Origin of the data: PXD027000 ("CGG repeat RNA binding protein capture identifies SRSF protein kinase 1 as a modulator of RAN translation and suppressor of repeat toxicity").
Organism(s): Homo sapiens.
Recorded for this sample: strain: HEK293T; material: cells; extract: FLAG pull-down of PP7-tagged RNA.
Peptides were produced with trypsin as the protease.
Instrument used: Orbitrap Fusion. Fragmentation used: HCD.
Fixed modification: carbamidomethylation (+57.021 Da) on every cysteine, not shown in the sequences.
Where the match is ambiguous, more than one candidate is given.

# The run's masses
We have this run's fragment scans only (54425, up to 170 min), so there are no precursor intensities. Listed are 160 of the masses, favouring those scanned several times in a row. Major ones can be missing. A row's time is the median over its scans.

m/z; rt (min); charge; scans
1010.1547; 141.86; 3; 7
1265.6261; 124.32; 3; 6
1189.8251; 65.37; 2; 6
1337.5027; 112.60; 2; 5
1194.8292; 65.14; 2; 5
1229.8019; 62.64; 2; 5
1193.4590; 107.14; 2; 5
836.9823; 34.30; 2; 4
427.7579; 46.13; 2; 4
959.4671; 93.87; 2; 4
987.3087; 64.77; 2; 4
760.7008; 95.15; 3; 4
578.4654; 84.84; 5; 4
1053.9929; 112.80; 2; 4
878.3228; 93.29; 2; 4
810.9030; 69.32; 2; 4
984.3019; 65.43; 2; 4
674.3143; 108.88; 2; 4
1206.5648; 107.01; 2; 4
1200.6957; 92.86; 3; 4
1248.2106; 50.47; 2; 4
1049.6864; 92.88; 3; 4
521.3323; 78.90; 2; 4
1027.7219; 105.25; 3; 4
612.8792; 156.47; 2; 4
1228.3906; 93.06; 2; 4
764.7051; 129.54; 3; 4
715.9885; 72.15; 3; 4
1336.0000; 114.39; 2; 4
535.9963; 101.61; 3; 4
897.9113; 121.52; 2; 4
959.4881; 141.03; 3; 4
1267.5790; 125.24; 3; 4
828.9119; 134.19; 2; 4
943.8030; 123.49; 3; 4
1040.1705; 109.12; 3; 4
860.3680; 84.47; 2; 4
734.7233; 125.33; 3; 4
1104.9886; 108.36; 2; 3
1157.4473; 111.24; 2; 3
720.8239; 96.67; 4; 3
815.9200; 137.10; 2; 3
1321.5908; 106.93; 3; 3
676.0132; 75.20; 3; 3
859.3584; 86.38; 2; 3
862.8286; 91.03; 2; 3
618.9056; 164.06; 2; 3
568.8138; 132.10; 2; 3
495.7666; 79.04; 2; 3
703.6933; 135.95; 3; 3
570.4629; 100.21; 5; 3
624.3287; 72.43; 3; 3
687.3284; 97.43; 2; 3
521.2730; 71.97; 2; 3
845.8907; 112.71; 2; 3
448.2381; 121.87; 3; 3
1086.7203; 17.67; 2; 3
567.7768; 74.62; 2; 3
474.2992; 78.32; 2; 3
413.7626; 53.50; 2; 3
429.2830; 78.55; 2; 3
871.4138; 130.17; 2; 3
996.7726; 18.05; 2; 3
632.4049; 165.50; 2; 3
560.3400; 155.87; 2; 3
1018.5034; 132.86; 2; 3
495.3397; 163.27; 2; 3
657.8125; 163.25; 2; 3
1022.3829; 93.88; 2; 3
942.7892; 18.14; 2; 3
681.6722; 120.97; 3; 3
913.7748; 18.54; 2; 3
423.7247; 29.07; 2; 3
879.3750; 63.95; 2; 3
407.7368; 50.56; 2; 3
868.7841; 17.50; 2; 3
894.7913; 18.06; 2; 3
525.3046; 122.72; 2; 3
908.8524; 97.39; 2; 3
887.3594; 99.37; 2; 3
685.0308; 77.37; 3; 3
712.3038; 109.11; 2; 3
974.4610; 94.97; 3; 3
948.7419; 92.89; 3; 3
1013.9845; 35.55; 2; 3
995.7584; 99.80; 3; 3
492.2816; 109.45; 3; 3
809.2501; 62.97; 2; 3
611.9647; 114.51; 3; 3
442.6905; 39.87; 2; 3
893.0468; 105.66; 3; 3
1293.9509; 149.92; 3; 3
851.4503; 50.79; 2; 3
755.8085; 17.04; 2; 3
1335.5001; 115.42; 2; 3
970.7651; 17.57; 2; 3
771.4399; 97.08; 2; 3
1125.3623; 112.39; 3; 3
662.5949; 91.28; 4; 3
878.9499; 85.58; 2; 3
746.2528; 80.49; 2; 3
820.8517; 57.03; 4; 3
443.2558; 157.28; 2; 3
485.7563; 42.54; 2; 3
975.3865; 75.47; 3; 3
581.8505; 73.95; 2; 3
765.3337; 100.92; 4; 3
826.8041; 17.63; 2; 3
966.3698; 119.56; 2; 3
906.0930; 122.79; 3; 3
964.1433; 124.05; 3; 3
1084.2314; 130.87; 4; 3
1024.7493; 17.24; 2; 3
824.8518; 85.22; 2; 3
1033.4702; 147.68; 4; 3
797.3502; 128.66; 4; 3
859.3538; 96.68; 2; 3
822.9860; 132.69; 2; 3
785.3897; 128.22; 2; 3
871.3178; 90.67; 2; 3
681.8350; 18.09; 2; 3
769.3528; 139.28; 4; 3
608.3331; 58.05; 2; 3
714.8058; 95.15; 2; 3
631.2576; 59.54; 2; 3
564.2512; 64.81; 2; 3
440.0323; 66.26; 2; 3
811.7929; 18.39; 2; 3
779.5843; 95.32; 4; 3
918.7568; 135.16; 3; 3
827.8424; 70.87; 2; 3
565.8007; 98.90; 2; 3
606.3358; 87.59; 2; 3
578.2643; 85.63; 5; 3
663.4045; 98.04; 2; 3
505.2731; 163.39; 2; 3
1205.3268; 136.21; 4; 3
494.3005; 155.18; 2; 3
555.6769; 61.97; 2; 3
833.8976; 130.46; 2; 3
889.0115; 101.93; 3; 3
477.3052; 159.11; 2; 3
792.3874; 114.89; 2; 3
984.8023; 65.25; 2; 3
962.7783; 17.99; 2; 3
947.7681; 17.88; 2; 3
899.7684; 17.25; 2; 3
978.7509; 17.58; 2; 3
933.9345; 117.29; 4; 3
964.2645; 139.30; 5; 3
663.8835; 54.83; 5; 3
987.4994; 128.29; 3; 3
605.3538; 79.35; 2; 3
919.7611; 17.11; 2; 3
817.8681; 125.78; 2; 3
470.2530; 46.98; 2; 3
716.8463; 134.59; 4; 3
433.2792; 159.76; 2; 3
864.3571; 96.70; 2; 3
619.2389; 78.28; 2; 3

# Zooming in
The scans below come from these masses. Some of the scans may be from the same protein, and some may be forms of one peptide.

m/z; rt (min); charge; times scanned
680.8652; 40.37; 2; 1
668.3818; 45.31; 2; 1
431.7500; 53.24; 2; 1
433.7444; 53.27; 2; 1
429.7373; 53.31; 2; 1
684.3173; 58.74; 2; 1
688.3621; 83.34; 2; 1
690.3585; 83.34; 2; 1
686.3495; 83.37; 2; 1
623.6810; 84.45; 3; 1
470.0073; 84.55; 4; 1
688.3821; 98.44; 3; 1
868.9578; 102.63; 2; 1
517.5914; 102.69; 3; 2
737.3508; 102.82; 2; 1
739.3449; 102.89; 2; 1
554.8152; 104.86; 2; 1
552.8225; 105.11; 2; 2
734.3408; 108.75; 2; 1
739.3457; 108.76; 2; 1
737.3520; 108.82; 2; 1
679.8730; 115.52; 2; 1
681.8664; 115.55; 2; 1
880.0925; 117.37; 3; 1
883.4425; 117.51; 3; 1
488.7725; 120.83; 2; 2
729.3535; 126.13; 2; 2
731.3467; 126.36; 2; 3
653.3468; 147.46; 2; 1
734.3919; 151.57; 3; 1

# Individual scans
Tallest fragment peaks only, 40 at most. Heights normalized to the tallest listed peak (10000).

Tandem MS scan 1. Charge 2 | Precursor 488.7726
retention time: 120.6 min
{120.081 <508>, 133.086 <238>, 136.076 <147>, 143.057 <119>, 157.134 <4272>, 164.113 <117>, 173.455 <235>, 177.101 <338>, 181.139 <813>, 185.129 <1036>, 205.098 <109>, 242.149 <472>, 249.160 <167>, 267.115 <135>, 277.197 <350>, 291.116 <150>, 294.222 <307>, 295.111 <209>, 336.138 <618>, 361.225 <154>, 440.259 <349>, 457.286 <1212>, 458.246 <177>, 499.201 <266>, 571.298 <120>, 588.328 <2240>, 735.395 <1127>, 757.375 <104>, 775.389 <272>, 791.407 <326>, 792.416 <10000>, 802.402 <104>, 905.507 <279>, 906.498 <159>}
Interpretation: ALGFMYIR[+6.0201] (high, 99%)
Protein: Pre-mRNA-splicing factor 38B (PRPF38B, Q5VTL8)
Explained peaks: 120.081 immonium F, 136.076 immonium Y, 157.134 a2, 164.113 y1-17, 177.101 int. GF-28, 181.139 y1, 185.129 b2, 205.098 int. GF, 242.149 b3, 267.115 int. MY-28, 277.197 y2-17, 294.222 y2, 295.111 int. MY, 336.138 int. GFM, 440.259 y3-17, 457.286 y3, 499.201 int. GFMY, 571.298 y4-17, 588.328 y4, 735.395 y5, 775.389 y6-17, 792.416 y6, 905.507 y7

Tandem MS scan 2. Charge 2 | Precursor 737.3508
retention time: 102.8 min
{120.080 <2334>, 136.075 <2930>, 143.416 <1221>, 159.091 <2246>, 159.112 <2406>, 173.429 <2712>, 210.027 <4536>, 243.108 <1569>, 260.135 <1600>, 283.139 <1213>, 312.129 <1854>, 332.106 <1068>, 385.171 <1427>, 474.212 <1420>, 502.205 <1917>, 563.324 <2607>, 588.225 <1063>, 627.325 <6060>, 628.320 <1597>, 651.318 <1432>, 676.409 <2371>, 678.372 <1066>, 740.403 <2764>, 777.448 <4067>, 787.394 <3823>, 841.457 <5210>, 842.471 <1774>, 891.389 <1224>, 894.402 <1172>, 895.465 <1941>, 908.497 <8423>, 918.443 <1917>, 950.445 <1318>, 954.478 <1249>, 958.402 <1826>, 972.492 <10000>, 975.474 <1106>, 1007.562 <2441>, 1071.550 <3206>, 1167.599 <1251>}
Interpretation: AGGGCVMTIGEM[+15.9949]LR[+6.0201] (fairly high, 90%)
Protein: Pre-mRNA-splicing factor 38B (PRPF38B, Q5VTL8)
Explained peaks: 243.108 b4, 474.212 a6, 502.205 b6, 563.324 y5-64, 627.325 y5, 676.409 y6-64, 740.403 y6, 777.448 y7-64, 841.457 y7, 908.497 y8-64, 954.478 y8-18, 972.492 y8, 1007.562 y9-64, 1071.550 y9, 1167.599 y10-64

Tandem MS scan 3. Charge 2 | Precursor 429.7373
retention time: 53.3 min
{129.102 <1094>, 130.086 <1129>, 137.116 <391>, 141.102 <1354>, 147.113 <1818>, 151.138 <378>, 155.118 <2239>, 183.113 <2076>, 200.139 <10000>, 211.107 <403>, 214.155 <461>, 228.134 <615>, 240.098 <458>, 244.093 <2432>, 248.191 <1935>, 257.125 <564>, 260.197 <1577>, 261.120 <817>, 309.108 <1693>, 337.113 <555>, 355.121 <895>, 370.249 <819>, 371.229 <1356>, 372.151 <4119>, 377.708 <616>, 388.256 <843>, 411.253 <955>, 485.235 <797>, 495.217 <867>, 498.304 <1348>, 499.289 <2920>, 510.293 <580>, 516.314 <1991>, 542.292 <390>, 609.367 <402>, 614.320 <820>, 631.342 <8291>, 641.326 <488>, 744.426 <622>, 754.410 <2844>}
Interpretation: NIDQQIK (high, 99%)
Protein: Pre-mRNA-splicing factor 38B (PRPF38B, Q5VTL8)
Explained peaks: 129.102 y1-18, 130.086 y1-17, 147.113 y1, 200.139 a2, 211.107 b2-17, 228.134 b2, 244.093 int. DQ, 257.125 int. QQ, 260.197 y2, 371.229 y3-17, 372.151 int. DQQ, 388.256 y3, 485.235 int. IDQQ, 498.304 y4-18, 499.289 y4-17, 516.314 y4, 614.320 y5-17, 631.342 y5, 744.426 y6

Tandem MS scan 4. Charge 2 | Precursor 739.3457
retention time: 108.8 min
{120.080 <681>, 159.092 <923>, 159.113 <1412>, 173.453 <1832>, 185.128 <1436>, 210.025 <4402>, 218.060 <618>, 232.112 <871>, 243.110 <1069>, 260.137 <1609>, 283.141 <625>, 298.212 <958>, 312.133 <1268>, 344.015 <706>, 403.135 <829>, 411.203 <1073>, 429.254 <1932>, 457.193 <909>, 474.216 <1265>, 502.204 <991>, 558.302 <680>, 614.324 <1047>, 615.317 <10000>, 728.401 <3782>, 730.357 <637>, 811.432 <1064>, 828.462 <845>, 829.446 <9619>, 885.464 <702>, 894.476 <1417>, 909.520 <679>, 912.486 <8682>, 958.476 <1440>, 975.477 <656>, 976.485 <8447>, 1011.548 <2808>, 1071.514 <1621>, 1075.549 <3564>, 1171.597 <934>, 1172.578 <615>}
Against scan 2, this peptide measures about 3.99 Da heavier. Shared peaks include that scan's b4 and b6. Shifted by that mass: scan 2's y8 to 976.485, y9 to 1075.549.
Interpretation: AGGGCVM[+15.9949]TIGEMLR[+10.0083] (high, 99%)
Protein: Pre-mRNA-splicing factor 38B (PRPF38B, Q5VTL8)
Explained peaks: 185.128 y1, 218.060 int. GC, 243.110 b4, 298.212 y2, 403.135 b5, 429.254 y3, 474.216 a6, 502.204 b6, 558.302 y4, 615.317 y5, 728.401 y6, 811.432 y7-18, 829.446 y7, 912.486 y8-64, 958.476 y8-18, 976.485 y8, 1011.548 y9-64, 1075.549 y9

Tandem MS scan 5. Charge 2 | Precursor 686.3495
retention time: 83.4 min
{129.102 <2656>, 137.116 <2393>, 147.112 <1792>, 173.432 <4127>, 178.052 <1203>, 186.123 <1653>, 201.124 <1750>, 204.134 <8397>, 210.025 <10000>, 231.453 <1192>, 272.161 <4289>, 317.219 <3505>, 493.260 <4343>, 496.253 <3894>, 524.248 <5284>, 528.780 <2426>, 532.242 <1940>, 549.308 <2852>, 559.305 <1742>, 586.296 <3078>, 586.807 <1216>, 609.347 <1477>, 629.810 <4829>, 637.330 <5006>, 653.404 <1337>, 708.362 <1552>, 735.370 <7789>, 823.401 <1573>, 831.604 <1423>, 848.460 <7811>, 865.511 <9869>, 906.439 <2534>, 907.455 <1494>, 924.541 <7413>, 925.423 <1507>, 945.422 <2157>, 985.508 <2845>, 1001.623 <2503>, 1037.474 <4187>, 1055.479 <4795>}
Interpretation: ISDAHLADTMIGK (high, 99%)
Protein: Spindlin-1 (SPIN1, Q9Y657)
Explained peaks: 129.102 y1-18, 147.112 y1, 186.123 y2-18, 201.124 b2, 204.134 y2, 317.219 y3, 493.260 y9^2+, 496.253 a5, 524.248 b5, 528.780 y10^2+, 549.308 y5, 586.296 y11^2+, 629.810 y12^2+, 637.330 b6, 708.362 b7, 735.370 y7, 823.401 b8, 848.460 y8, 906.439 b9-18, 985.508 y9, 1037.474 b10-18, 1055.479 b10

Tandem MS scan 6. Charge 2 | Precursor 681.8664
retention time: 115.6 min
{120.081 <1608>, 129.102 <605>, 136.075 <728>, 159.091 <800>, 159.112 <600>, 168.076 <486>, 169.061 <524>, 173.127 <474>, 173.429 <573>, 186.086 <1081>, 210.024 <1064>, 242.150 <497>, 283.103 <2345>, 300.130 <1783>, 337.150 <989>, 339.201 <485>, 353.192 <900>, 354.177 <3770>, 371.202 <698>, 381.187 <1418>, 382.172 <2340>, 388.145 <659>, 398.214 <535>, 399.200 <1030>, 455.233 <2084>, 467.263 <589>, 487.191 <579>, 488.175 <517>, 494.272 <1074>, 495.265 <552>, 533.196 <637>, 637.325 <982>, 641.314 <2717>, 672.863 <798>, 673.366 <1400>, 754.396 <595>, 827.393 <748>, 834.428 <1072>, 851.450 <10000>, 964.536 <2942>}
Interpretation: QGNVLPLWGNEK[+8.0142] (high, 99%)
Protein: Pre-mRNA-splicing factor 38B (PRPF38B, Q5VTL8)
Explained peaks: 159.091 immonium W, 168.076 b2-18, 169.061 b2-17, 186.086 b2, 283.103 b3-17, 300.130 b3, 371.202 a4, 381.187 b4-18, 382.172 b4-17, 398.214 y3, 399.200 b4, 455.233 y4, 487.191 int. WGNE, 494.272 b5-18, 641.314 y5, 672.863 parent-18^2+, 754.396 y6, 834.428 y7-17, 851.450 y7, 964.536 y8

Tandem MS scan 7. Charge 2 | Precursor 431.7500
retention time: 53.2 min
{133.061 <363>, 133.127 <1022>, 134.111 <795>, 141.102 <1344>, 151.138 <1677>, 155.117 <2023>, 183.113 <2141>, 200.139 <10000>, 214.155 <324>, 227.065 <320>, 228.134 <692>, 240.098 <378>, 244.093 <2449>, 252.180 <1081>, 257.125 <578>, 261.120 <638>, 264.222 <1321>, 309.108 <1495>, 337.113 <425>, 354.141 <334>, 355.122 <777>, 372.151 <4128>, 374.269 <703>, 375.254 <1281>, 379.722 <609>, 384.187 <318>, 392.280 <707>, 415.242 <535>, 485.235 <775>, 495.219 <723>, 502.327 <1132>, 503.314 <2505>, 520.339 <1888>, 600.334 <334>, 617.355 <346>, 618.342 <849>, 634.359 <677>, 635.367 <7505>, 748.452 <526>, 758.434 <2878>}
Relative to scan 3, the neutral mass is about 4.03 Da heavier. The peaks in common include scan 3's b2. Shifted by that mass: scan 3's y1 to 151.138, y2 to 264.222, y3 to 392.280, y4 to 520.339, y5 to 635.367.
Interpretation: NIDQQIK[+4.0251] (high, 99%)
Protein: Pre-mRNA-splicing factor 38B (PRPF38B, Q5VTL8)
Explained peaks: 133.127 y1-18, 134.111 y1-17, 151.138 y1, 200.139 a2, 228.134 b2, 244.093 int. DQ, 257.125 int. QQ, 264.222 y2, 372.151 int. DQQ, 374.269 y3-18, 375.254 y3-17, 392.280 y3, 485.235 int. IDQQ, 502.327 y4-18, 503.314 y4-17, 520.339 y4, 617.355 y5-18, 618.342 y5-17, 635.367 y5, 748.452 y6

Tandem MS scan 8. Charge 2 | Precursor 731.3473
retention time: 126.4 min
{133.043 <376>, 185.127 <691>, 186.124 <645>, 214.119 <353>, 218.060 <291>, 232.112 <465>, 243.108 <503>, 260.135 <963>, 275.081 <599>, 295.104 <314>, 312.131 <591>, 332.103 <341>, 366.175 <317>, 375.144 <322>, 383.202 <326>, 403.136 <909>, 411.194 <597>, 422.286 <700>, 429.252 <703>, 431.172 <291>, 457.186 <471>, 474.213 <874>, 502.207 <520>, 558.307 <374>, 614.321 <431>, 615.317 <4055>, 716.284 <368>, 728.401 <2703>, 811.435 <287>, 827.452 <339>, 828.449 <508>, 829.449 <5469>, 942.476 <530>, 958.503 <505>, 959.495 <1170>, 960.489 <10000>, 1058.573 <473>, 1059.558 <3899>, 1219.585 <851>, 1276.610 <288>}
Compared with scan 4, the neutral mass is about 16.00 Da lighter. Recurring here: that scan's b4, b5, b6, y1, y3, y5, y6 and y7. Shifted by that mass: that scan's y8 to 960.489, y9 to 1059.558.
Interpretation: AGGGCVMTIGEMLR[+10.0083] (high, 99%)
Protein: Pre-mRNA-splicing factor 38B (PRPF38B, Q5VTL8)
Explained peaks: 133.043 immonium C(cam), 185.127 y1, 218.060 int. GC, 243.108 b4, 275.081 int. GGC, 332.103 int. GGGC, 375.144 a5, 403.136 b5, 429.252 y3, 474.213 a6, 502.207 b6, 615.317 y5, 716.284 b8-18, 728.401 y6, 811.435 y7-18, 829.449 y7, 942.476 y8-18, 960.489 y8, 1059.558 y9, 1219.585 y10, 1276.610 y11

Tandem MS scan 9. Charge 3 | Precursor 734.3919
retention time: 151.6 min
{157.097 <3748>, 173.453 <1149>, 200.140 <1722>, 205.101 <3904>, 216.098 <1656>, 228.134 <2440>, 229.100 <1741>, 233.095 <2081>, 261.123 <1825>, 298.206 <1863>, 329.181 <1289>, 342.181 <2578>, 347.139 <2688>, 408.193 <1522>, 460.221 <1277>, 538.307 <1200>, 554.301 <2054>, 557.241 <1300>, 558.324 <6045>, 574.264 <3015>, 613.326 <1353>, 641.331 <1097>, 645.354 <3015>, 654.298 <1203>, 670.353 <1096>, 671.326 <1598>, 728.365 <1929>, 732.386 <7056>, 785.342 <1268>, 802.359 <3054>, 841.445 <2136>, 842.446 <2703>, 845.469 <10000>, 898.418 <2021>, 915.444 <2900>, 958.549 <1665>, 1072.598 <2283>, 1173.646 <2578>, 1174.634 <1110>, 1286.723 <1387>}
Interpretation: TMNLNPMILTNILSSPYFK[+4.0251] (high, 99%)
Protein: Pre-mRNA-splicing factor 38B (PRPF38B, Q5VTL8)
Explained peaks: 200.140 int. NL-28, 205.101 a2, 216.098 int. TN, 228.134 int. NL, 229.100 int. PM, 233.095 b2, 261.123 int. PY, 298.206 y2, 329.181 int. LTN, 347.139 b3, 408.193 int. PYF, 460.221 b4, 557.241 b5-17, 558.324 y4, 574.264 b5, 645.354 y5, 654.298 b6-17, 671.326 b6, 732.386 y6, 785.342 b7-17, 802.359 b7, 845.469 y7, 898.418 b8-17, 915.444 b8, 958.549 y8, 1072.598 y9, 1173.646 y10, 1286.723 y11

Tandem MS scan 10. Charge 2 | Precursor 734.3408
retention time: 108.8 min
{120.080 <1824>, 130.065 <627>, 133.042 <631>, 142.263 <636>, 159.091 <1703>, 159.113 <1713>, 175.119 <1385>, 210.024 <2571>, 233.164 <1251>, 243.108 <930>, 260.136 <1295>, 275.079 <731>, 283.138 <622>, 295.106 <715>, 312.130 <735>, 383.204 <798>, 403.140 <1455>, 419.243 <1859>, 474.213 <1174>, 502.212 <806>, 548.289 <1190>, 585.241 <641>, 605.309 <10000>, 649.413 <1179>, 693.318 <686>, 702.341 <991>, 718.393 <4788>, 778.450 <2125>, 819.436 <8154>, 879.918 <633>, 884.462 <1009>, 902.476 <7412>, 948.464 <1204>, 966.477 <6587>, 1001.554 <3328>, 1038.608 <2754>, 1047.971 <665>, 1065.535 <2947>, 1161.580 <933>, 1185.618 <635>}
Against scan 2, the neutral mass is about 6.02 Da lighter. Shared peaks include scan 2's b4 and b6. Moved by the same mass: scan 2's y8 to 966.477, y9 to 1065.535.
Interpretation: AGGGCVM[+15.9949]TIGEMLR (high, 99%)
Protein: Pre-mRNA-splicing factor 38B (PRPF38B, Q5VTL8)
Explained peaks: 133.042 immonium C(cam), 175.119 y1, 243.108 b4, 275.079 int. GGC, 403.140 b5, 419.243 y3, 474.213 a6, 502.212 b6, 548.289 y4, 605.309 y5, 702.341 parent-64^2+, 718.393 y6, 819.436 y7, 902.476 y8-64, 948.464 y8-18, 966.477 y8, 1065.535 y9, 1161.580 y10-64

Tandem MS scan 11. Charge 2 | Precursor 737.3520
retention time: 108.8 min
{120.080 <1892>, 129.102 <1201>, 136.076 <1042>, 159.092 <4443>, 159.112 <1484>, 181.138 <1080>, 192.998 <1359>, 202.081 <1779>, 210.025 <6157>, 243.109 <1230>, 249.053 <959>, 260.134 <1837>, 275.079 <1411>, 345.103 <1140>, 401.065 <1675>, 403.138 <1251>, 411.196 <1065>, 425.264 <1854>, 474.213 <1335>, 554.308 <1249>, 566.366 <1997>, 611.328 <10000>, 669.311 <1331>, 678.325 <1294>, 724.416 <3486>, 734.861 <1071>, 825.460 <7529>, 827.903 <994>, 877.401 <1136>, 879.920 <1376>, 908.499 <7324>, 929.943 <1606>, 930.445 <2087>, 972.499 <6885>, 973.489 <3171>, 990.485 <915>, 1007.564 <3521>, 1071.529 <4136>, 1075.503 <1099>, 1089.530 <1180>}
Compared with scan 10, this peptide measures about 6.02 Da heavier. The peaks in common include that scan's b4 and b5. Moved by the same mass: that scan's y1 to 181.138, y3 to 425.264, y4 to 554.308, y5 to 611.328, y6 to 724.416.
Interpretation: AGGGCVM[+15.9949]TIGEMLR[+6.0201] (high, 99%)
Protein: Pre-mRNA-splicing factor 38B (PRPF38B, Q5VTL8)
Explained peaks: 181.138 y1, 243.109 b4, 275.079 int. GGC, 403.138 b5, 425.264 y3, 554.308 y4, 611.328 y5, 724.416 y6, 825.460 y7, 908.499 y8-64, 972.499 y8, 1007.564 y9-64

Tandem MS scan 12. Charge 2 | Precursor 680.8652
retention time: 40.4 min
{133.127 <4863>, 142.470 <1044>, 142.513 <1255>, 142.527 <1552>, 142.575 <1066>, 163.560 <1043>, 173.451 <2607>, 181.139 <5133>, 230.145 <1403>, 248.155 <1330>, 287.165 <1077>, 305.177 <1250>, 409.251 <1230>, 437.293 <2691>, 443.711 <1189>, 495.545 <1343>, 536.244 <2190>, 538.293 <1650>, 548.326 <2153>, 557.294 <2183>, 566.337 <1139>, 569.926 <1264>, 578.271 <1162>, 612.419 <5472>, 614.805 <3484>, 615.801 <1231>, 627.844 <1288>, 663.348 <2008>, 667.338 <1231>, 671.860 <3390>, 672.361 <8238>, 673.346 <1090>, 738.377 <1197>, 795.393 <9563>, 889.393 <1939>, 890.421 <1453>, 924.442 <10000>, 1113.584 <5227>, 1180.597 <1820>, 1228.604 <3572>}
Interpretation: K[+4.0251]DGK[+4.0251]EGAEEIDR[+6.0201] (high, 99%)
Protein: Pre-mRNA-splicing factor 38B (PRPF38B, Q5VTL8)
Explained peaks: 181.139 y1, 230.145 b2-18, 248.155 b2, 287.165 b3-18, 305.177 b3, 409.251 y3, 437.293 b4, 538.293 y4, 548.326 b5-18, 557.294 y10^2+, 566.337 b5, 614.805 y11^2+, 667.338 y5, 671.860 parent-18^2+, 672.361 parent-17^2+, 738.377 y6, 795.393 y7, 924.442 y8, 1113.584 y10, 1180.597 b11, 1228.604 y11

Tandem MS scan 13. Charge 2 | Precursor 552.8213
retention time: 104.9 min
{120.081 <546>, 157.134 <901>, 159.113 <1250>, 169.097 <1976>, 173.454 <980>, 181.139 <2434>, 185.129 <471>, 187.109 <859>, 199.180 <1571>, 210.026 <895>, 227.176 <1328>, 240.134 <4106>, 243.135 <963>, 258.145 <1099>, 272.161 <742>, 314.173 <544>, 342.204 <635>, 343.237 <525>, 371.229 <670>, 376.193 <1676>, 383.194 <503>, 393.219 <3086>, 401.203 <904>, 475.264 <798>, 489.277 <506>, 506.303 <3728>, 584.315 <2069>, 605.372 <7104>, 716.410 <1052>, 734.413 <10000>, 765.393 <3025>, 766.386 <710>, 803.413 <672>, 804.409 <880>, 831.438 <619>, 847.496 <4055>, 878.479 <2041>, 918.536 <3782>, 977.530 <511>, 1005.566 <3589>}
Interpretation: VSALEVLPDR[+6.0201] (high, 99%)
Protein: Spindlin-1 (SPIN1, Q9Y657)
Explained peaks: 157.134 int. AL-28, 159.113 a2, 169.097 b2-18, 181.139 y1, 185.129 int. AL, 187.109 b2, 240.134 b3-18, 243.135 int. LE, 258.145 b3, 272.161 int. SAL, 314.173 int. ALE, 342.204 int. LEV, 343.237 a4, 371.229 b4, 376.193 y3-17, 393.219 y3, 401.203 int. SALE, 489.277 y4-17, 506.303 y4, 605.372 y5, 716.410 y6-18, 734.413 y6, 847.496 y7, 918.536 y8, 1005.566 y9

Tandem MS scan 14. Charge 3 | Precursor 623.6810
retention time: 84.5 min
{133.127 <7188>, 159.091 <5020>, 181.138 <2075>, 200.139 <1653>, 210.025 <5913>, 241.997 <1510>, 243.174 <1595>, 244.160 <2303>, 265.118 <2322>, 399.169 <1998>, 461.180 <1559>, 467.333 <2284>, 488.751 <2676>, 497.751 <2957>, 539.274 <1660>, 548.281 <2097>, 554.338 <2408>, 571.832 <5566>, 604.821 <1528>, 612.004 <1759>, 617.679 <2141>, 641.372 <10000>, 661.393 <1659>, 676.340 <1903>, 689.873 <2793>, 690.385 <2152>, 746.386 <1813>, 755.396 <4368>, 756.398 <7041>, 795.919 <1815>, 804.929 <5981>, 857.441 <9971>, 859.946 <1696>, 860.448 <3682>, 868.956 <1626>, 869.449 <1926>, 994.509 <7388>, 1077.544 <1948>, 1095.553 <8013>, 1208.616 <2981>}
Interpretation: K[+4.0251]QVMGLITHTDSPYIR[+6.0201] (high, 99%)
Protein: Pre-mRNA-splicing factor 38B (PRPF38B, Q5VTL8)
Explained peaks: 181.138 y1, 243.174 b2-18, 244.160 b2-17, 488.751 y8-18^2+, 497.751 y8^2+, 539.274 y9-18^2+, 548.281 y9^2+, 554.338 y4, 604.821 y10^2+, 617.679 parent-18^3+, 641.372 y5, 661.393 b6, 689.873 y12^2+, 746.386 y13-18^2+, 755.396 y13^2+, 756.398 y6, 795.919 y14-18^2+, 804.929 y14^2+, 857.441 y7, 859.946 y15-18^2+, 860.448 y15-17^2+, 868.956 y15^2+, 869.449 y15^2+ isotope, 994.509 y8, 1077.544 y9-18, 1095.553 y9

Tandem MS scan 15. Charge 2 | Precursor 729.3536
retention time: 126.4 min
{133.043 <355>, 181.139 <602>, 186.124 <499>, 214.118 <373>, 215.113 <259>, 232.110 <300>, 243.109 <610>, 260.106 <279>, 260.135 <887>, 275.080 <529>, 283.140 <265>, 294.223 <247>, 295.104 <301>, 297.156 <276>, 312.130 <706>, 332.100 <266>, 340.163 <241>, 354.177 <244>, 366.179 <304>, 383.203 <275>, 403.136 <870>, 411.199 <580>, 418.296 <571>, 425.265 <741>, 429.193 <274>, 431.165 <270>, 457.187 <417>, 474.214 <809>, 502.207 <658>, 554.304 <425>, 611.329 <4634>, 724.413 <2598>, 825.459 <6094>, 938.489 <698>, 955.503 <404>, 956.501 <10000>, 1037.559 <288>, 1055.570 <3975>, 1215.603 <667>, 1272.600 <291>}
Relative to scan 2, the neutral mass is about 15.99 Da lighter. Shared peaks include that scan's b4 and b6. Moved by the same mass: that scan's y5 to 611.329, y6 to 724.413, y7 to 825.459, y8 to 956.501, y9 to 1055.570.
Interpretation: AGGGCVMTIGEMLR[+6.0201] (high, 99%)
Protein: Pre-mRNA-splicing factor 38B (PRPF38B, Q5VTL8)
Explained peaks: 133.043 immonium C(cam), 181.139 y1, 215.113 a4, 232.110 int. CV-28, 243.109 b4, 260.106 int. CV, 275.080 int. GGC, 294.223 y2, 332.100 int. GGGC, 403.136 b5, 425.265 y3, 474.214 a6, 502.207 b6, 554.304 y4, 611.329 y5, 724.413 y6, 825.459 y7, 938.489 y8-18, 956.501 y8, 1037.559 y9-18, 1055.570 y9, 1215.603 y10

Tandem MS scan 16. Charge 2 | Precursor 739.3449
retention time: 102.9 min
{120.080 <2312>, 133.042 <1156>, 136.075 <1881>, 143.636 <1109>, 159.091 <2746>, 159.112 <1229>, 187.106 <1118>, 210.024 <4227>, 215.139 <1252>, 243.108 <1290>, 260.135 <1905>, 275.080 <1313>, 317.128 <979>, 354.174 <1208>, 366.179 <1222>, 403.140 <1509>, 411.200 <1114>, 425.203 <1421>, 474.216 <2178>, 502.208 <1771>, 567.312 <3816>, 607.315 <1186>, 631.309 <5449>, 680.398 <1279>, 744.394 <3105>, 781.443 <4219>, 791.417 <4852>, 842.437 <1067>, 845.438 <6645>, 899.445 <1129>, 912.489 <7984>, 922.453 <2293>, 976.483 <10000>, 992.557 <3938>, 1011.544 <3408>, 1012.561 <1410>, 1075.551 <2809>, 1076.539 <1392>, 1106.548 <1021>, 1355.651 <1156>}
Same precursor as scan 4, but 6 min earlier. A modification may sit on another residue here, which would move the fragments between the two sites. Recurring here: scan 4's b4, b5, b6, y8 and y9.
Interpretation: AGGGCVMTIGEM[+15.9949]LR[+10.0083] (fairly high, 90%)
Protein: Pre-mRNA-splicing factor 38B (PRPF38B, Q5VTL8)
Explained peaks: 133.042 immonium C(cam), 243.108 b4, 275.080 int. GGC, 317.128 int. GCV, 403.140 b5, 474.216 a6, 502.208 b6, 567.312 y5-64, 631.309 y5, 680.398 y6-64, 744.394 y6, 781.443 y7-64, 845.438 y7, 912.489 y8-64, 976.483 y8, 1075.551 y9

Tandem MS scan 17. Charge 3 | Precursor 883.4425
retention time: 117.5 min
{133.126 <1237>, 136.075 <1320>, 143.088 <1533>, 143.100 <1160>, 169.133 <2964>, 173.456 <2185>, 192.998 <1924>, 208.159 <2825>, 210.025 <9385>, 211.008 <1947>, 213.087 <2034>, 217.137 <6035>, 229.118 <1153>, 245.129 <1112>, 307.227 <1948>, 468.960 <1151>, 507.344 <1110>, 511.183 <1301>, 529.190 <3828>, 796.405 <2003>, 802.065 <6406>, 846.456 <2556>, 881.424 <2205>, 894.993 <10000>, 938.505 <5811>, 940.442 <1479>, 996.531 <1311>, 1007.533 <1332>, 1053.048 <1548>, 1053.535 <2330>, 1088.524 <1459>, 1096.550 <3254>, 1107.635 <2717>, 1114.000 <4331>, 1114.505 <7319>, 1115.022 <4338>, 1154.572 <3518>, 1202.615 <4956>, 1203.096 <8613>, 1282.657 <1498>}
Interpretation: IMPDSNDSPPAER[+6.0201]EPGEVVDSLVGK[+4.0251] (fairly high, 90%)
Protein: Spindlin-1 (SPIN1, Q9Y657)
Explained peaks: 133.126 y1-18, 208.159 y2, 217.137 a2, 245.129 b2, 307.227 y3, 507.344 y5, 529.190 int. PDSND, 802.065 y23^3+, 846.456 y16^2+, 894.993 y17^2+, 938.505 y18^2+, 1053.048 y20^2+, 1096.550 y21^2+, 1115.022 b21^2+, 1202.615 y23^2+

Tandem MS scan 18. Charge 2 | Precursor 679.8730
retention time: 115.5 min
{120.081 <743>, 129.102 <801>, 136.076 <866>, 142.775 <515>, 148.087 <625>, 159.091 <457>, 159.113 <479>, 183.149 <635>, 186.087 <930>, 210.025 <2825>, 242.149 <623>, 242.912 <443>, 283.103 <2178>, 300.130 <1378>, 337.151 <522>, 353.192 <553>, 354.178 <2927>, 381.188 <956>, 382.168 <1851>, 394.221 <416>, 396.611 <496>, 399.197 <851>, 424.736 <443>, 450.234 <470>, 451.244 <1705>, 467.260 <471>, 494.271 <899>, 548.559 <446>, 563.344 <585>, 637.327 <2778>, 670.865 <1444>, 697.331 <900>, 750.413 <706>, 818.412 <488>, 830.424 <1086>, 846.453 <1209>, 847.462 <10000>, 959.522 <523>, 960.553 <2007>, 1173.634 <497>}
Compared with scan 6, this peptide measures about 3.99 Da lighter. The peaks in common include that scan's b2, b3 and b4. Shifted by that mass: that scan's y3 to 394.221, y4 to 451.244, y5 to 637.327, y6 to 750.413, y7 to 847.462.
Interpretation: QGNVLPLWGNEK[+4.0251] (high, 99%)
Protein: Pre-mRNA-splicing factor 38B (PRPF38B, Q5VTL8)
Explained peaks: 159.091 immonium W, 186.087 b2, 283.103 b3-17, 300.130 b3, 381.188 b4-18, 382.168 b4-17, 394.221 y3, 399.197 b4, 451.244 y4, 494.271 b5-18, 637.327 y5, 670.865 parent-18^2+, 697.331 int. PLWGNE, 750.413 y6, 830.424 y7-17, 847.462 y7, 960.553 y8, 1173.634 y10

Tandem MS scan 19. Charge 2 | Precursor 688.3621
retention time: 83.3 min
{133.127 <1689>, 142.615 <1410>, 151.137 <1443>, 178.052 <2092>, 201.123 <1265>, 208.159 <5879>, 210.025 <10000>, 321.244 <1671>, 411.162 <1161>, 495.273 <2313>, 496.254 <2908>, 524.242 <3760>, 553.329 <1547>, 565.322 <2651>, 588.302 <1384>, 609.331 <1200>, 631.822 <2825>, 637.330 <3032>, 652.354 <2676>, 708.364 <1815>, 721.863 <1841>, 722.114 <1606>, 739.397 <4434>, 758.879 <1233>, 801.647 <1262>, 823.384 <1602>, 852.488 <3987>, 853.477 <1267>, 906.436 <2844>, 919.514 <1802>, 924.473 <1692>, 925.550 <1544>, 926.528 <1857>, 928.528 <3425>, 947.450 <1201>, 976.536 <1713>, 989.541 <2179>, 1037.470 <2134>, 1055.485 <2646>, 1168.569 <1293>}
Compared with scan 5, this peptide measures about 4.03 Da heavier. The peaks in common include that scan's b2, b5, b6, b7, b8 and b10. Shifted by that mass: that scan's y1 to 151.137, y2 to 208.159, y3 to 321.244, y5 to 553.329, y7 to 739.397.
Interpretation: ISDAHLADTMIGK[+4.0251] (high, 99%)
Protein: Spindlin-1 (SPIN1, Q9Y657)
Explained peaks: 133.127 y1-18, 151.137 y1, 201.123 b2, 208.159 y2, 321.244 y3, 411.162 int. SDAH, 495.273 y9^2+, 496.254 a5, 524.242 b5, 553.329 y5, 588.302 y11^2+, 609.331 a6, 631.822 y12^2+, 637.330 b6, 708.364 b7, 739.397 y7, 823.384 b8, 852.488 y8, 906.436 b9-18, 989.541 y9, 1037.470 b10-18, 1055.485 b10, 1168.569 b11

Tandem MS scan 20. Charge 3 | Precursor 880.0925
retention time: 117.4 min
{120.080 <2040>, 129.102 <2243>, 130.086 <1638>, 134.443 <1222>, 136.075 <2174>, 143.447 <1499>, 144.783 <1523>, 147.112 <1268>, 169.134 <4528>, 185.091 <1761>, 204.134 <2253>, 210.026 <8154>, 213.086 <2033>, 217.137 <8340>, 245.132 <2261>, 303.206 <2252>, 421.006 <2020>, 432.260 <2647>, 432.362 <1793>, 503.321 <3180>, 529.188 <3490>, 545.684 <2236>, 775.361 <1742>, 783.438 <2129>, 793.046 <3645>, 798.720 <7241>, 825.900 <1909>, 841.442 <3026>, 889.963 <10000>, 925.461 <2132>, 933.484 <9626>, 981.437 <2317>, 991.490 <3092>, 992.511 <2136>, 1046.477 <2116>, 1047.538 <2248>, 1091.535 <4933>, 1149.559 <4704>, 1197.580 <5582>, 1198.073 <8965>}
Relative to scan 17, this peptide measures about 10.05 Da lighter. The peaks in common include that scan's b2. Shifted by that mass, divided by the ion's charge: that scan's y16^2+ to 841.442, y17^2+ to 889.963, y18^2+ to 933.484, y21^2+ to 1091.535, y23^2+ to 1197.580.
Interpretation: IMPDSNDSPPAEREPGEVVDSLVGK (fairly high, 90%)
Protein: Spindlin-1 (SPIN1, Q9Y657)
Explained peaks: 129.102 y1-18, 130.086 y1-17, 147.112 y1, 204.134 y2, 217.137 a2, 245.132 b2, 303.206 y3, 503.321 y5, 529.188 int. PDSND, 798.720 y23^3+, 841.442 y16^2+, 889.963 y17^2+, 933.484 y18^2+, 1091.535 y21^2+, 1197.580 y23^2+, 1198.073 y23^2+ isotope

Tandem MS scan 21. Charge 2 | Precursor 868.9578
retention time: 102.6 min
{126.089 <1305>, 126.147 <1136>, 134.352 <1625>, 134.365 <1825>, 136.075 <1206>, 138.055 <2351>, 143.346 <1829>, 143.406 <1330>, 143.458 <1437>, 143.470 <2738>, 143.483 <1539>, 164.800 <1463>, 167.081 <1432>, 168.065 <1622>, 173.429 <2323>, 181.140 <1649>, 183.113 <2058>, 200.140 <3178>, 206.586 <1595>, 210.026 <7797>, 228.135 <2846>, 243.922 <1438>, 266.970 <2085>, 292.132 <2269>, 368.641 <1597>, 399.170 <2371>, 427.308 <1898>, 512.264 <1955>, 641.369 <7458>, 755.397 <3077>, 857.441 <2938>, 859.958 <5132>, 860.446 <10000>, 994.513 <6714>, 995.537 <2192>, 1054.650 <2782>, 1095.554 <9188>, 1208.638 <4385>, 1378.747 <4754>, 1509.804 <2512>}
Against scan 14, this peptide measures about 132.12 Da lighter. The peaks in common include that scan's y1, y5, y7, y8, y9 and y13^2+.
Interpretation: QVMGLITHTDSPYIR[+6.0201] (high, 99%)
Protein: Pre-mRNA-splicing factor 38B (PRPF38B, Q5VTL8)
Explained peaks: 136.075 immonium Y, 181.140 y1, 200.140 a2, 228.135 b2, 399.170 b4-17, 641.369 y5, 755.397 y13^2+, 857.441 y7, 859.958 parent-18^2+, 860.446 parent-17^2+, 994.513 y8, 1095.554 y9, 1208.638 y10, 1378.747 y12

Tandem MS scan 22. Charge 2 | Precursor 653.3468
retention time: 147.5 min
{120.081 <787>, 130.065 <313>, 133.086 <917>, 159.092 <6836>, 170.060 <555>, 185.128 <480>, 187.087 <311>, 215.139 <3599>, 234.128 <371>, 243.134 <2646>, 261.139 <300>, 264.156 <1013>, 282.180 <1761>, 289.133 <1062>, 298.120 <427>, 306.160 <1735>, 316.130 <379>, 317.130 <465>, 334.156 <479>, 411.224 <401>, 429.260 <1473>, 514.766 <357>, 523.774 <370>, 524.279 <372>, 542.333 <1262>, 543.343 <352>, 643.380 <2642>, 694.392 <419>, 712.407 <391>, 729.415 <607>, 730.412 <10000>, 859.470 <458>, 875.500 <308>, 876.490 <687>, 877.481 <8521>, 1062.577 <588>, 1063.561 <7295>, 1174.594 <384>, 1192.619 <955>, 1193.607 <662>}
Interpretation: LEWFSTLFPR[+10.0083] (high, 99%)
Protein: Pre-mRNA-splicing factor 38B (PRPF38B, Q5VTL8)
Explained peaks: 120.081 immonium F, 159.092 immonium W, 185.128 y1, 215.139 a2, 243.134 b2, 282.180 y2, 298.120 int. EW-18, 306.160 int. WF-28, 316.130 int. EW, 334.156 int. WF, 523.774 y8-17^2+, 524.279 y8-17^2+ isotope, 542.333 y4, 643.380 y5, 712.407 y6-18, 730.412 y6, 859.470 y7-18, 877.481 y7, 1063.561 y8, 1174.594 y9-18

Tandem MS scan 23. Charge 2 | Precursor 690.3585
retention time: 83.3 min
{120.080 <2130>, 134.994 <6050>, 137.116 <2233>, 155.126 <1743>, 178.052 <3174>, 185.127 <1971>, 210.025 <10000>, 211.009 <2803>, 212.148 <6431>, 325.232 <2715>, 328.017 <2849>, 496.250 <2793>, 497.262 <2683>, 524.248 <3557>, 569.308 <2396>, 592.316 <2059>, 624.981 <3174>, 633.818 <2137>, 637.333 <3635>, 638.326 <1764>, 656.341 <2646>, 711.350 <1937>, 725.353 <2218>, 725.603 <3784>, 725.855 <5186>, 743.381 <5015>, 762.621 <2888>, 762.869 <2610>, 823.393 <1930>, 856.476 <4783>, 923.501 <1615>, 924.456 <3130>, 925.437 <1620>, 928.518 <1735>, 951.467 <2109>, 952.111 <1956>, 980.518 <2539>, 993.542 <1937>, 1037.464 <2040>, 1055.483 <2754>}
Against scan 5, the neutral mass is about 8.02 Da heavier. Shared peaks include scan 5's b5, b6, b8 and b10. Shifted by that mass: scan 5's y1 to 155.126, y2 to 212.148, y3 to 325.232, y7 to 743.381, y8 to 856.476.
Interpretation: ISDAHLADTMIGK[+8.0142] (high, 99%)
Protein: Spindlin-1 (SPIN1, Q9Y657)
Explained peaks: 137.116 y1-18, 155.126 y1, 212.148 y2, 325.232 y3, 496.250 a5, 497.262 y9^2+, 524.248 b5, 633.818 y12^2+, 637.333 b6, 743.381 y7, 823.393 b8, 856.476 y8, 924.456 b9, 993.542 y9, 1037.464 b10-18, 1055.483 b10

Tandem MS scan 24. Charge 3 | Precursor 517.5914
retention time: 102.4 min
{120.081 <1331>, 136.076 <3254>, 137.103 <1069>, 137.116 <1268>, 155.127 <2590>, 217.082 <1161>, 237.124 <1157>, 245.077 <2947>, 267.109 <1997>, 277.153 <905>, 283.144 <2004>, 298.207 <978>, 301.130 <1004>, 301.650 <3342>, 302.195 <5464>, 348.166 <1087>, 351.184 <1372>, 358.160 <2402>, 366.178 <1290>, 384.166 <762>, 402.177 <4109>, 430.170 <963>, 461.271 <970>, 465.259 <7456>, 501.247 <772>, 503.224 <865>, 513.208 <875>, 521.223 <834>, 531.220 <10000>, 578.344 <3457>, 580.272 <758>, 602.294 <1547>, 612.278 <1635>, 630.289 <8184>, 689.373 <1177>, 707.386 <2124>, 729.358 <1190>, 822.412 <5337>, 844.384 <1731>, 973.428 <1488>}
Interpretation: TYHEVVDEIYFK[+8.0142] (high, 99%)
Protein: Pre-mRNA-splicing factor 38B (PRPF38B, Q5VTL8)
Explained peaks: 120.081 immonium F, 136.076 immonium Y, 137.116 y1-18, 155.127 y1, 217.082 int. DE-28, 237.124 a2, 245.077 int. DE, 267.109 int. HE, 277.153 int. IY, 301.130 int. YH, 302.195 y2, 348.166 int. HEV-18, 358.160 int. DEI, 366.178 int. HEV, 384.166 b3-18, 402.177 b3, 430.170 int. YHE, 465.259 y3, 503.224 a4, 513.208 b4-18, 521.223 int. DEIY, 531.220 b4, 578.344 y4, 602.294 a5, 612.278 b5-18, 630.289 b5, 689.373 y5-18, 707.386 y5, 729.358 b6, 822.412 y6, 844.384 b7, 973.428 b8

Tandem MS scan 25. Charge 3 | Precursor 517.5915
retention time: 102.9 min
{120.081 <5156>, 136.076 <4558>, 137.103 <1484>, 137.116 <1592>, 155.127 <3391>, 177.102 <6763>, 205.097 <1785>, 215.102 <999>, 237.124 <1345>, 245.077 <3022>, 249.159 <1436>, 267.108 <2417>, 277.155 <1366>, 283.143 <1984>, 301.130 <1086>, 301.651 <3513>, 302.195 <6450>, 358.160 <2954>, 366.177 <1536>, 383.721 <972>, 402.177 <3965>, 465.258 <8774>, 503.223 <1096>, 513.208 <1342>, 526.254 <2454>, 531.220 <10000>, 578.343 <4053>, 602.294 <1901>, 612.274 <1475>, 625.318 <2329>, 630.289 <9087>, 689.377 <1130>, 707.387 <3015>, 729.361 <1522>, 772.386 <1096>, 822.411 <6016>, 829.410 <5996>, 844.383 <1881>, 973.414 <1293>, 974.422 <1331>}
Same precursor as scan 24. Recurring here: scan 24's b6, b7, y1, y2, y3, y4, y5 and y6.
Interpretation: TYHEVVDEIYFK[+8.0142] (high, 99%)
Protein: Pre-mRNA-splicing factor 38B (PRPF38B, Q5VTL8)
Explained peaks: 120.081 immonium F, 136.076 immonium Y, 137.116 y1-18, 155.127 y1, 215.102 int. VD, 237.124 a2, 245.077 int. DE, 249.159 int. IY-28, 267.108 int. HE, 277.155 int. IY, 301.130 int. YH, 302.195 y2, 358.160 int. DEI, 366.177 int. HEV, 402.177 b3, 465.258 y3, 503.223 a4, 513.208 b4-18, 531.220 b4, 578.343 y4, 602.294 a5, 612.274 b5-18, 630.289 b5, 689.377 y5-18, 707.387 y5, 729.361 b6, 822.411 y6, 844.383 b7

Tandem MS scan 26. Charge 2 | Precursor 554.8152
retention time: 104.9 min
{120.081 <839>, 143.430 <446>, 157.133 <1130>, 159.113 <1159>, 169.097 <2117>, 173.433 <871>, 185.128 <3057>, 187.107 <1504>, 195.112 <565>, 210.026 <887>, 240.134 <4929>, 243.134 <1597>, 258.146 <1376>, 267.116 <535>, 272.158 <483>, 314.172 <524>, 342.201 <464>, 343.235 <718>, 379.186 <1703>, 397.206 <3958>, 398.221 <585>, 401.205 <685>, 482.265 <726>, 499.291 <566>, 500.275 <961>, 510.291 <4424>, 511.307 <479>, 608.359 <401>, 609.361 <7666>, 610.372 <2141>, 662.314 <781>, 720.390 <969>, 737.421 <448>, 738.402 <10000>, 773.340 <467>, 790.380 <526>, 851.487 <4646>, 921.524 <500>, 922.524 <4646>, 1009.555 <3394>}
Compared with scan 13, the neutral mass is about 3.99 Da heavier. Recurring here: scan 13's b2 and b3. Moved by the same mass: that scan's y1 to 185.128, y3 to 397.206, y4 to 510.291, y5 to 609.361, y6 to 738.402.
Interpretation: VSALEVLPDR[+10.0083] (high, 99%)
Protein: Spindlin-1 (SPIN1, Q9Y657)
Explained peaks: 159.113 a2, 169.097 b2-18, 185.128 y1, 187.107 b2, 240.134 b3-18, 243.134 int. LE, 258.146 b3, 272.158 int. SAL, 314.172 int. ALE, 342.201 int. LEV, 397.206 y3, 401.205 int. SALE, 482.265 b5-18, 500.275 b5, 510.291 y4, 609.361 y5, 720.390 y6-18, 738.402 y6, 851.487 y7, 922.524 y8, 1009.555 y9

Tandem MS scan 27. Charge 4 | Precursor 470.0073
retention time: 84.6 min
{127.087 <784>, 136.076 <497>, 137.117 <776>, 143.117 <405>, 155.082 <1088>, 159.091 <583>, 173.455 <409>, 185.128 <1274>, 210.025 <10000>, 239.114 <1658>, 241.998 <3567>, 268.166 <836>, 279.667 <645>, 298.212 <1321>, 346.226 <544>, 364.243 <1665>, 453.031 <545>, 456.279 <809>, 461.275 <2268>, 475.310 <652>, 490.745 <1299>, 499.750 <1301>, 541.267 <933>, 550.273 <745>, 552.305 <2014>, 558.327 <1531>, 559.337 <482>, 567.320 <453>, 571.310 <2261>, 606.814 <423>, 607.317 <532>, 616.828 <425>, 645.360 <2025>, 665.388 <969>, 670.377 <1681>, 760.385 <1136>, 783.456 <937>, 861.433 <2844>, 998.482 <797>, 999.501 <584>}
Interpretation: K[+8.0142]QVMGLITHTDSPYIR[+10.0083] (high, 99%)
Protein: Pre-mRNA-splicing factor 38B (PRPF38B, Q5VTL8)
Explained peaks: 136.076 immonium Y, 185.128 y1, 239.114 int. TH, 279.667 y4^2+, 298.212 y2, 364.243 b3, 461.275 y3, 490.745 y8-18^2+, 499.750 y8^2+, 541.267 y9-18^2+, 550.273 y9^2+, 552.305 b5, 558.327 y4, 606.814 y10^2+, 607.317 y10^2+ isotope, 616.828 b11^2+, 645.360 y5, 665.388 b6, 760.385 y6, 861.433 y7, 998.482 y8

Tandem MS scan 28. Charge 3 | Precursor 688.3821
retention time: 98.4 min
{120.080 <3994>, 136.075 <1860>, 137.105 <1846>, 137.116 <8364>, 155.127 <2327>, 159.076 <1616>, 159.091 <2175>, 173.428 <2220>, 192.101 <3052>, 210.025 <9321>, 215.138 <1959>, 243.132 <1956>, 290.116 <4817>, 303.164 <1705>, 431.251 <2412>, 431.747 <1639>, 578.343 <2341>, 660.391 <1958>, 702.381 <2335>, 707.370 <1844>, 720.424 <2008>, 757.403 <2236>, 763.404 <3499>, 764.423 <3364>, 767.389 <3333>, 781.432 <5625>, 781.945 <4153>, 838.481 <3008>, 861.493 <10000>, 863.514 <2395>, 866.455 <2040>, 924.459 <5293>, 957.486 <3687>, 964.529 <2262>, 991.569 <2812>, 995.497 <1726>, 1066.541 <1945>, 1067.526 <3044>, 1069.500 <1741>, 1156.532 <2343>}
Interpretation: TGMVIHQVEAK[+8.0142]PSVYFIK[+8.0142] (high, 99%)
Protein: Spindlin-1 (SPIN1, Q9Y657) (or a close relative)
Explained peaks: 120.080 immonium F, 136.075 immonium Y, 137.116 y1-18, 155.127 y1, 159.076 b2, 290.116 b3, 431.251 y7^2+, 578.343 y4, 767.389 b7, 781.432 y13^2+, 861.493 y7, 866.455 b8, 995.497 b9, 1066.541 b10

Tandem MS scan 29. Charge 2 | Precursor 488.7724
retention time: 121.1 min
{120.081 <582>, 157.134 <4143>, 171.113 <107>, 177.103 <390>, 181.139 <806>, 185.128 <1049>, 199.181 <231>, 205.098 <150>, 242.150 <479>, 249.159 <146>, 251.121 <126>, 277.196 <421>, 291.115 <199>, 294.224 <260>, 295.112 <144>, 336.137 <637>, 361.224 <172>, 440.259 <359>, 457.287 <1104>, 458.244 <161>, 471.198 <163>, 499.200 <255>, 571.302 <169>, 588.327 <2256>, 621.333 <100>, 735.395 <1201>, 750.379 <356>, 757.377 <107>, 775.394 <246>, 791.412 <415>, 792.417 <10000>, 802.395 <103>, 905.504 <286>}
The same precursor as scan 1. The peaks in common include scan 1's b3, y1, y2, y3, y4, y5, y6 and y7.
Interpretation: ALGFMYIR[+6.0201] (high, 99%)
Protein: Pre-mRNA-splicing factor 38B (PRPF38B, Q5VTL8)
Explained peaks: 120.081 immonium F, 157.134 a2, 171.113 int. LG, 177.103 int. GF-28, 181.139 y1, 185.128 b2, 205.098 int. GF, 242.150 b3, 277.196 y2-17, 294.224 y2, 295.112 int. MY, 336.137 int. GFM, 440.259 y3-17, 457.287 y3, 499.200 int. GFMY, 571.302 y4-17, 588.327 y4, 735.395 y5, 775.394 y6-17, 792.417 y6, 905.504 y7

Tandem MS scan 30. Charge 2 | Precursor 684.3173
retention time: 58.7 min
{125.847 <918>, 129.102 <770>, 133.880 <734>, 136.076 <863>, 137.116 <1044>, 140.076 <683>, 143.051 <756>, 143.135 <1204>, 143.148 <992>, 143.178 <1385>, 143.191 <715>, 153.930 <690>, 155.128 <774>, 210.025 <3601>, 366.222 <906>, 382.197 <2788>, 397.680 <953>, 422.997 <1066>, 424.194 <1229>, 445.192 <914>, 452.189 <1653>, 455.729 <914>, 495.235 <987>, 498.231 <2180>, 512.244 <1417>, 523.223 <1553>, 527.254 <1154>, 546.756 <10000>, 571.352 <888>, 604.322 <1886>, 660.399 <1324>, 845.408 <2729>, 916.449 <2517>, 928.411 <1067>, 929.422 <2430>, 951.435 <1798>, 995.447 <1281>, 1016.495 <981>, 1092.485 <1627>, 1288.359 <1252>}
Interpretation: ADAGHAGVSANMMK[+8.0142] (medium, 80%)
Protein: Spindlin-1 (SPIN1, Q9Y657), if the peptide is right
Explained peaks: 137.116 y1-18, 155.128 y1, 424.194 a5, 452.189 b5, 523.223 b6, 527.254 y10^2+, 546.756 y11-18^2+, 845.408 y8, 916.449 y9, 951.435 b11

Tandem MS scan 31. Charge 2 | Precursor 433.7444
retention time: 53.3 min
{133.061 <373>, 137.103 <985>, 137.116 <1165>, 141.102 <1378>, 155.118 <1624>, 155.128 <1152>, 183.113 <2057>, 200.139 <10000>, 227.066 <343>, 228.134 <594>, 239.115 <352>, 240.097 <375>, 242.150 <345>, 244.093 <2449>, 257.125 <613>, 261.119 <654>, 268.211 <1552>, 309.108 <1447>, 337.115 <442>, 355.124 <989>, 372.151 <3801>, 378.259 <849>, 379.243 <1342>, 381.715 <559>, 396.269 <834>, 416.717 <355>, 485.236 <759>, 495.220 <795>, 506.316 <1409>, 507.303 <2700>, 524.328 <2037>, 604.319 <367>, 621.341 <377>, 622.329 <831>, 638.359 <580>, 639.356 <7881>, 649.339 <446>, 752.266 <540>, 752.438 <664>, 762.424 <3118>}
Compared with scan 3, the neutral mass is about 8.01 Da heavier. Recurring here: that scan's b2. Moved by the same mass: that scan's y1 to 155.128, y2 to 268.211, y3 to 396.269, y4 to 524.328, y5 to 639.356.
Interpretation: NIDQQIK[+8.0142] (high, 99%)
Protein: Pre-mRNA-splicing factor 38B (PRPF38B, Q5VTL8)
Explained peaks: 137.116 y1-18, 155.128 y1, 200.139 a2, 228.134 b2, 242.150 int. QI, 244.093 int. DQ, 257.125 int. QQ, 268.211 y2, 372.151 int. DQQ, 378.259 y3-18, 379.243 y3-17, 396.269 y3, 485.236 int. IDQQ, 506.316 y4-18, 507.303 y4-17, 524.328 y4, 621.341 y5-18, 622.329 y5-17, 639.356 y5, 752.438 y6

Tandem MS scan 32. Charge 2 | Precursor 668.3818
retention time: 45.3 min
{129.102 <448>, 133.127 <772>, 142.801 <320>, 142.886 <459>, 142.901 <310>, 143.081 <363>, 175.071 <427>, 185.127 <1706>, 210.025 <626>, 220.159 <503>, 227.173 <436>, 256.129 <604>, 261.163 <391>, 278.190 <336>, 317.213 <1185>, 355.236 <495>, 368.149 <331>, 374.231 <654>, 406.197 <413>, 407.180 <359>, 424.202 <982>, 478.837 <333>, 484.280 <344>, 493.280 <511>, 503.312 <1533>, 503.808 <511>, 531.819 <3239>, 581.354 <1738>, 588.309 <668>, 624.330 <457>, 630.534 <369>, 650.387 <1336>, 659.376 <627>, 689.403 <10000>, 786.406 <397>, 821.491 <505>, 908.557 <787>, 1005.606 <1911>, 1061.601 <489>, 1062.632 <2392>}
Interpretation: SSVGPSK[+4.0251]PVSQPR[+6.0201] (high, 99%)
Protein: Spindlin-1 (SPIN1, Q9Y657)
Explained peaks: 175.071 b2, 220.159 int. SK[+4.0251], 256.129 b3-18, 261.163 y2-17, 278.190 y2, 317.213 int. PSK[+4.0251], 374.231 int. GPSK[+4.0251], 493.280 y4, 503.312 y9^2+, 531.819 y10^2+, 581.354 y11^2+, 659.376 parent-18^2+, 689.403 y6, 908.557 y8, 1005.606 y9, 1062.632 y10

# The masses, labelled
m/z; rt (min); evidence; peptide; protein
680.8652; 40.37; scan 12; K[+4.0251]DGK[+4.0251]EGAEEIDR[+6.0201]; PRPF38B
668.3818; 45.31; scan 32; SSVGPSK[+4.0251]PVSQPR[+6.0201]; SPIN1
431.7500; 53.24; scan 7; NIDQQIK[+4.0251]; PRPF38B
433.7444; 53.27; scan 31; NIDQQIK[+8.0142]; PRPF38B
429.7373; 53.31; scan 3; NIDQQIK; PRPF38B
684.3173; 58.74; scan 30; ADAGHAGVSANMMK[+8.0142] (uncertain); SPIN1, if the peptide is right
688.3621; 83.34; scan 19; ISDAHLADTMIGK[+4.0251]; SPIN1
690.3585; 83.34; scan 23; ISDAHLADTMIGK[+8.0142]; SPIN1
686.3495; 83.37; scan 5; ISDAHLADTMIGK; SPIN1
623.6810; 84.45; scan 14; K[+4.0251]QVMGLITHTDSPYIR[+6.0201]; PRPF38B
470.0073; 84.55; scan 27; K[+8.0142]QVMGLITHTDSPYIR[+10.0083]; PRPF38B
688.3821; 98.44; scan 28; TGMVIHQVEAK[+8.0142]PSVYFIK[+8.0142]; SPIN1 (or a close relative)
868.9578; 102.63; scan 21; QVMGLITHTDSPYIR[+6.0201]; PRPF38B
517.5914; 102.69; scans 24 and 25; TYHEVVDEIYFK[+8.0142]; PRPF38B
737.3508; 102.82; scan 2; AGGGCVMTIGEM[+15.9949]LR[+6.0201]; PRPF38B
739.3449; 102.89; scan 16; AGGGCVMTIGEM[+15.9949]LR[+10.0083]; PRPF38B
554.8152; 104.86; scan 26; VSALEVLPDR[+10.0083]; SPIN1
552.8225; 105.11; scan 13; VSALEVLPDR[+6.0201]; SPIN1
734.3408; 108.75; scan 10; AGGGCVM[+15.9949]TIGEMLR; PRPF38B
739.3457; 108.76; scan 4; AGGGCVM[+15.9949]TIGEMLR[+10.0083]; PRPF38B
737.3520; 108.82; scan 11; AGGGCVM[+15.9949]TIGEMLR[+6.0201]; PRPF38B
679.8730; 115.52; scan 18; QGNVLPLWGNEK[+4.0251]; PRPF38B
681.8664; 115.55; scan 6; QGNVLPLWGNEK[+8.0142]; PRPF38B
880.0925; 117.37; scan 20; IMPDSNDSPPAEREPGEVVDSLVGK; SPIN1
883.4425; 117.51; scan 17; IMPDSNDSPPAER[+6.0201]EPGEVVDSLVGK[+4.0251]; SPIN1
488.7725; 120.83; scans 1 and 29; ALGFMYIR[+6.0201]; PRPF38B
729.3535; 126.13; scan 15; AGGGCVMTIGEMLR[+6.0201]; PRPF38B
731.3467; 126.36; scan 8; AGGGCVMTIGEMLR[+10.0083]; PRPF38B
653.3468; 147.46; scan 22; LEWFSTLFPR[+10.0083]; PRPF38B
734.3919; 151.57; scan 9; TMNLNPMILTNILSSPYFK[+4.0251]; PRPF38B

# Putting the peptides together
- Scans 1, 2, 3, 4, 6, 7, 8, 9, 10, 11, 12, 14, 15, 16, 18, 21, 22, 24, 25, 27, 29 and 31: 10 peptides of Pre-mRNA-splicing factor 38B (PRPF38B, Q5VTL8). These scans cover residues 43-73, 81-92, 143-166, 192-205, 211-220, 228-234 and 242-253 of its 546 residues.
- Scans 5, 13, 17, 19, 20, 23, 26, 28 and 32: 5 peptides of Spindlin-1 (SPIN1, Q9Y657). These scans cover residues 38-50, 108-117, 123-135, 192-216 and 229-246 of its 262 residues. 1 of the peptides could also come from a close relative. Scan 30 may belong here too.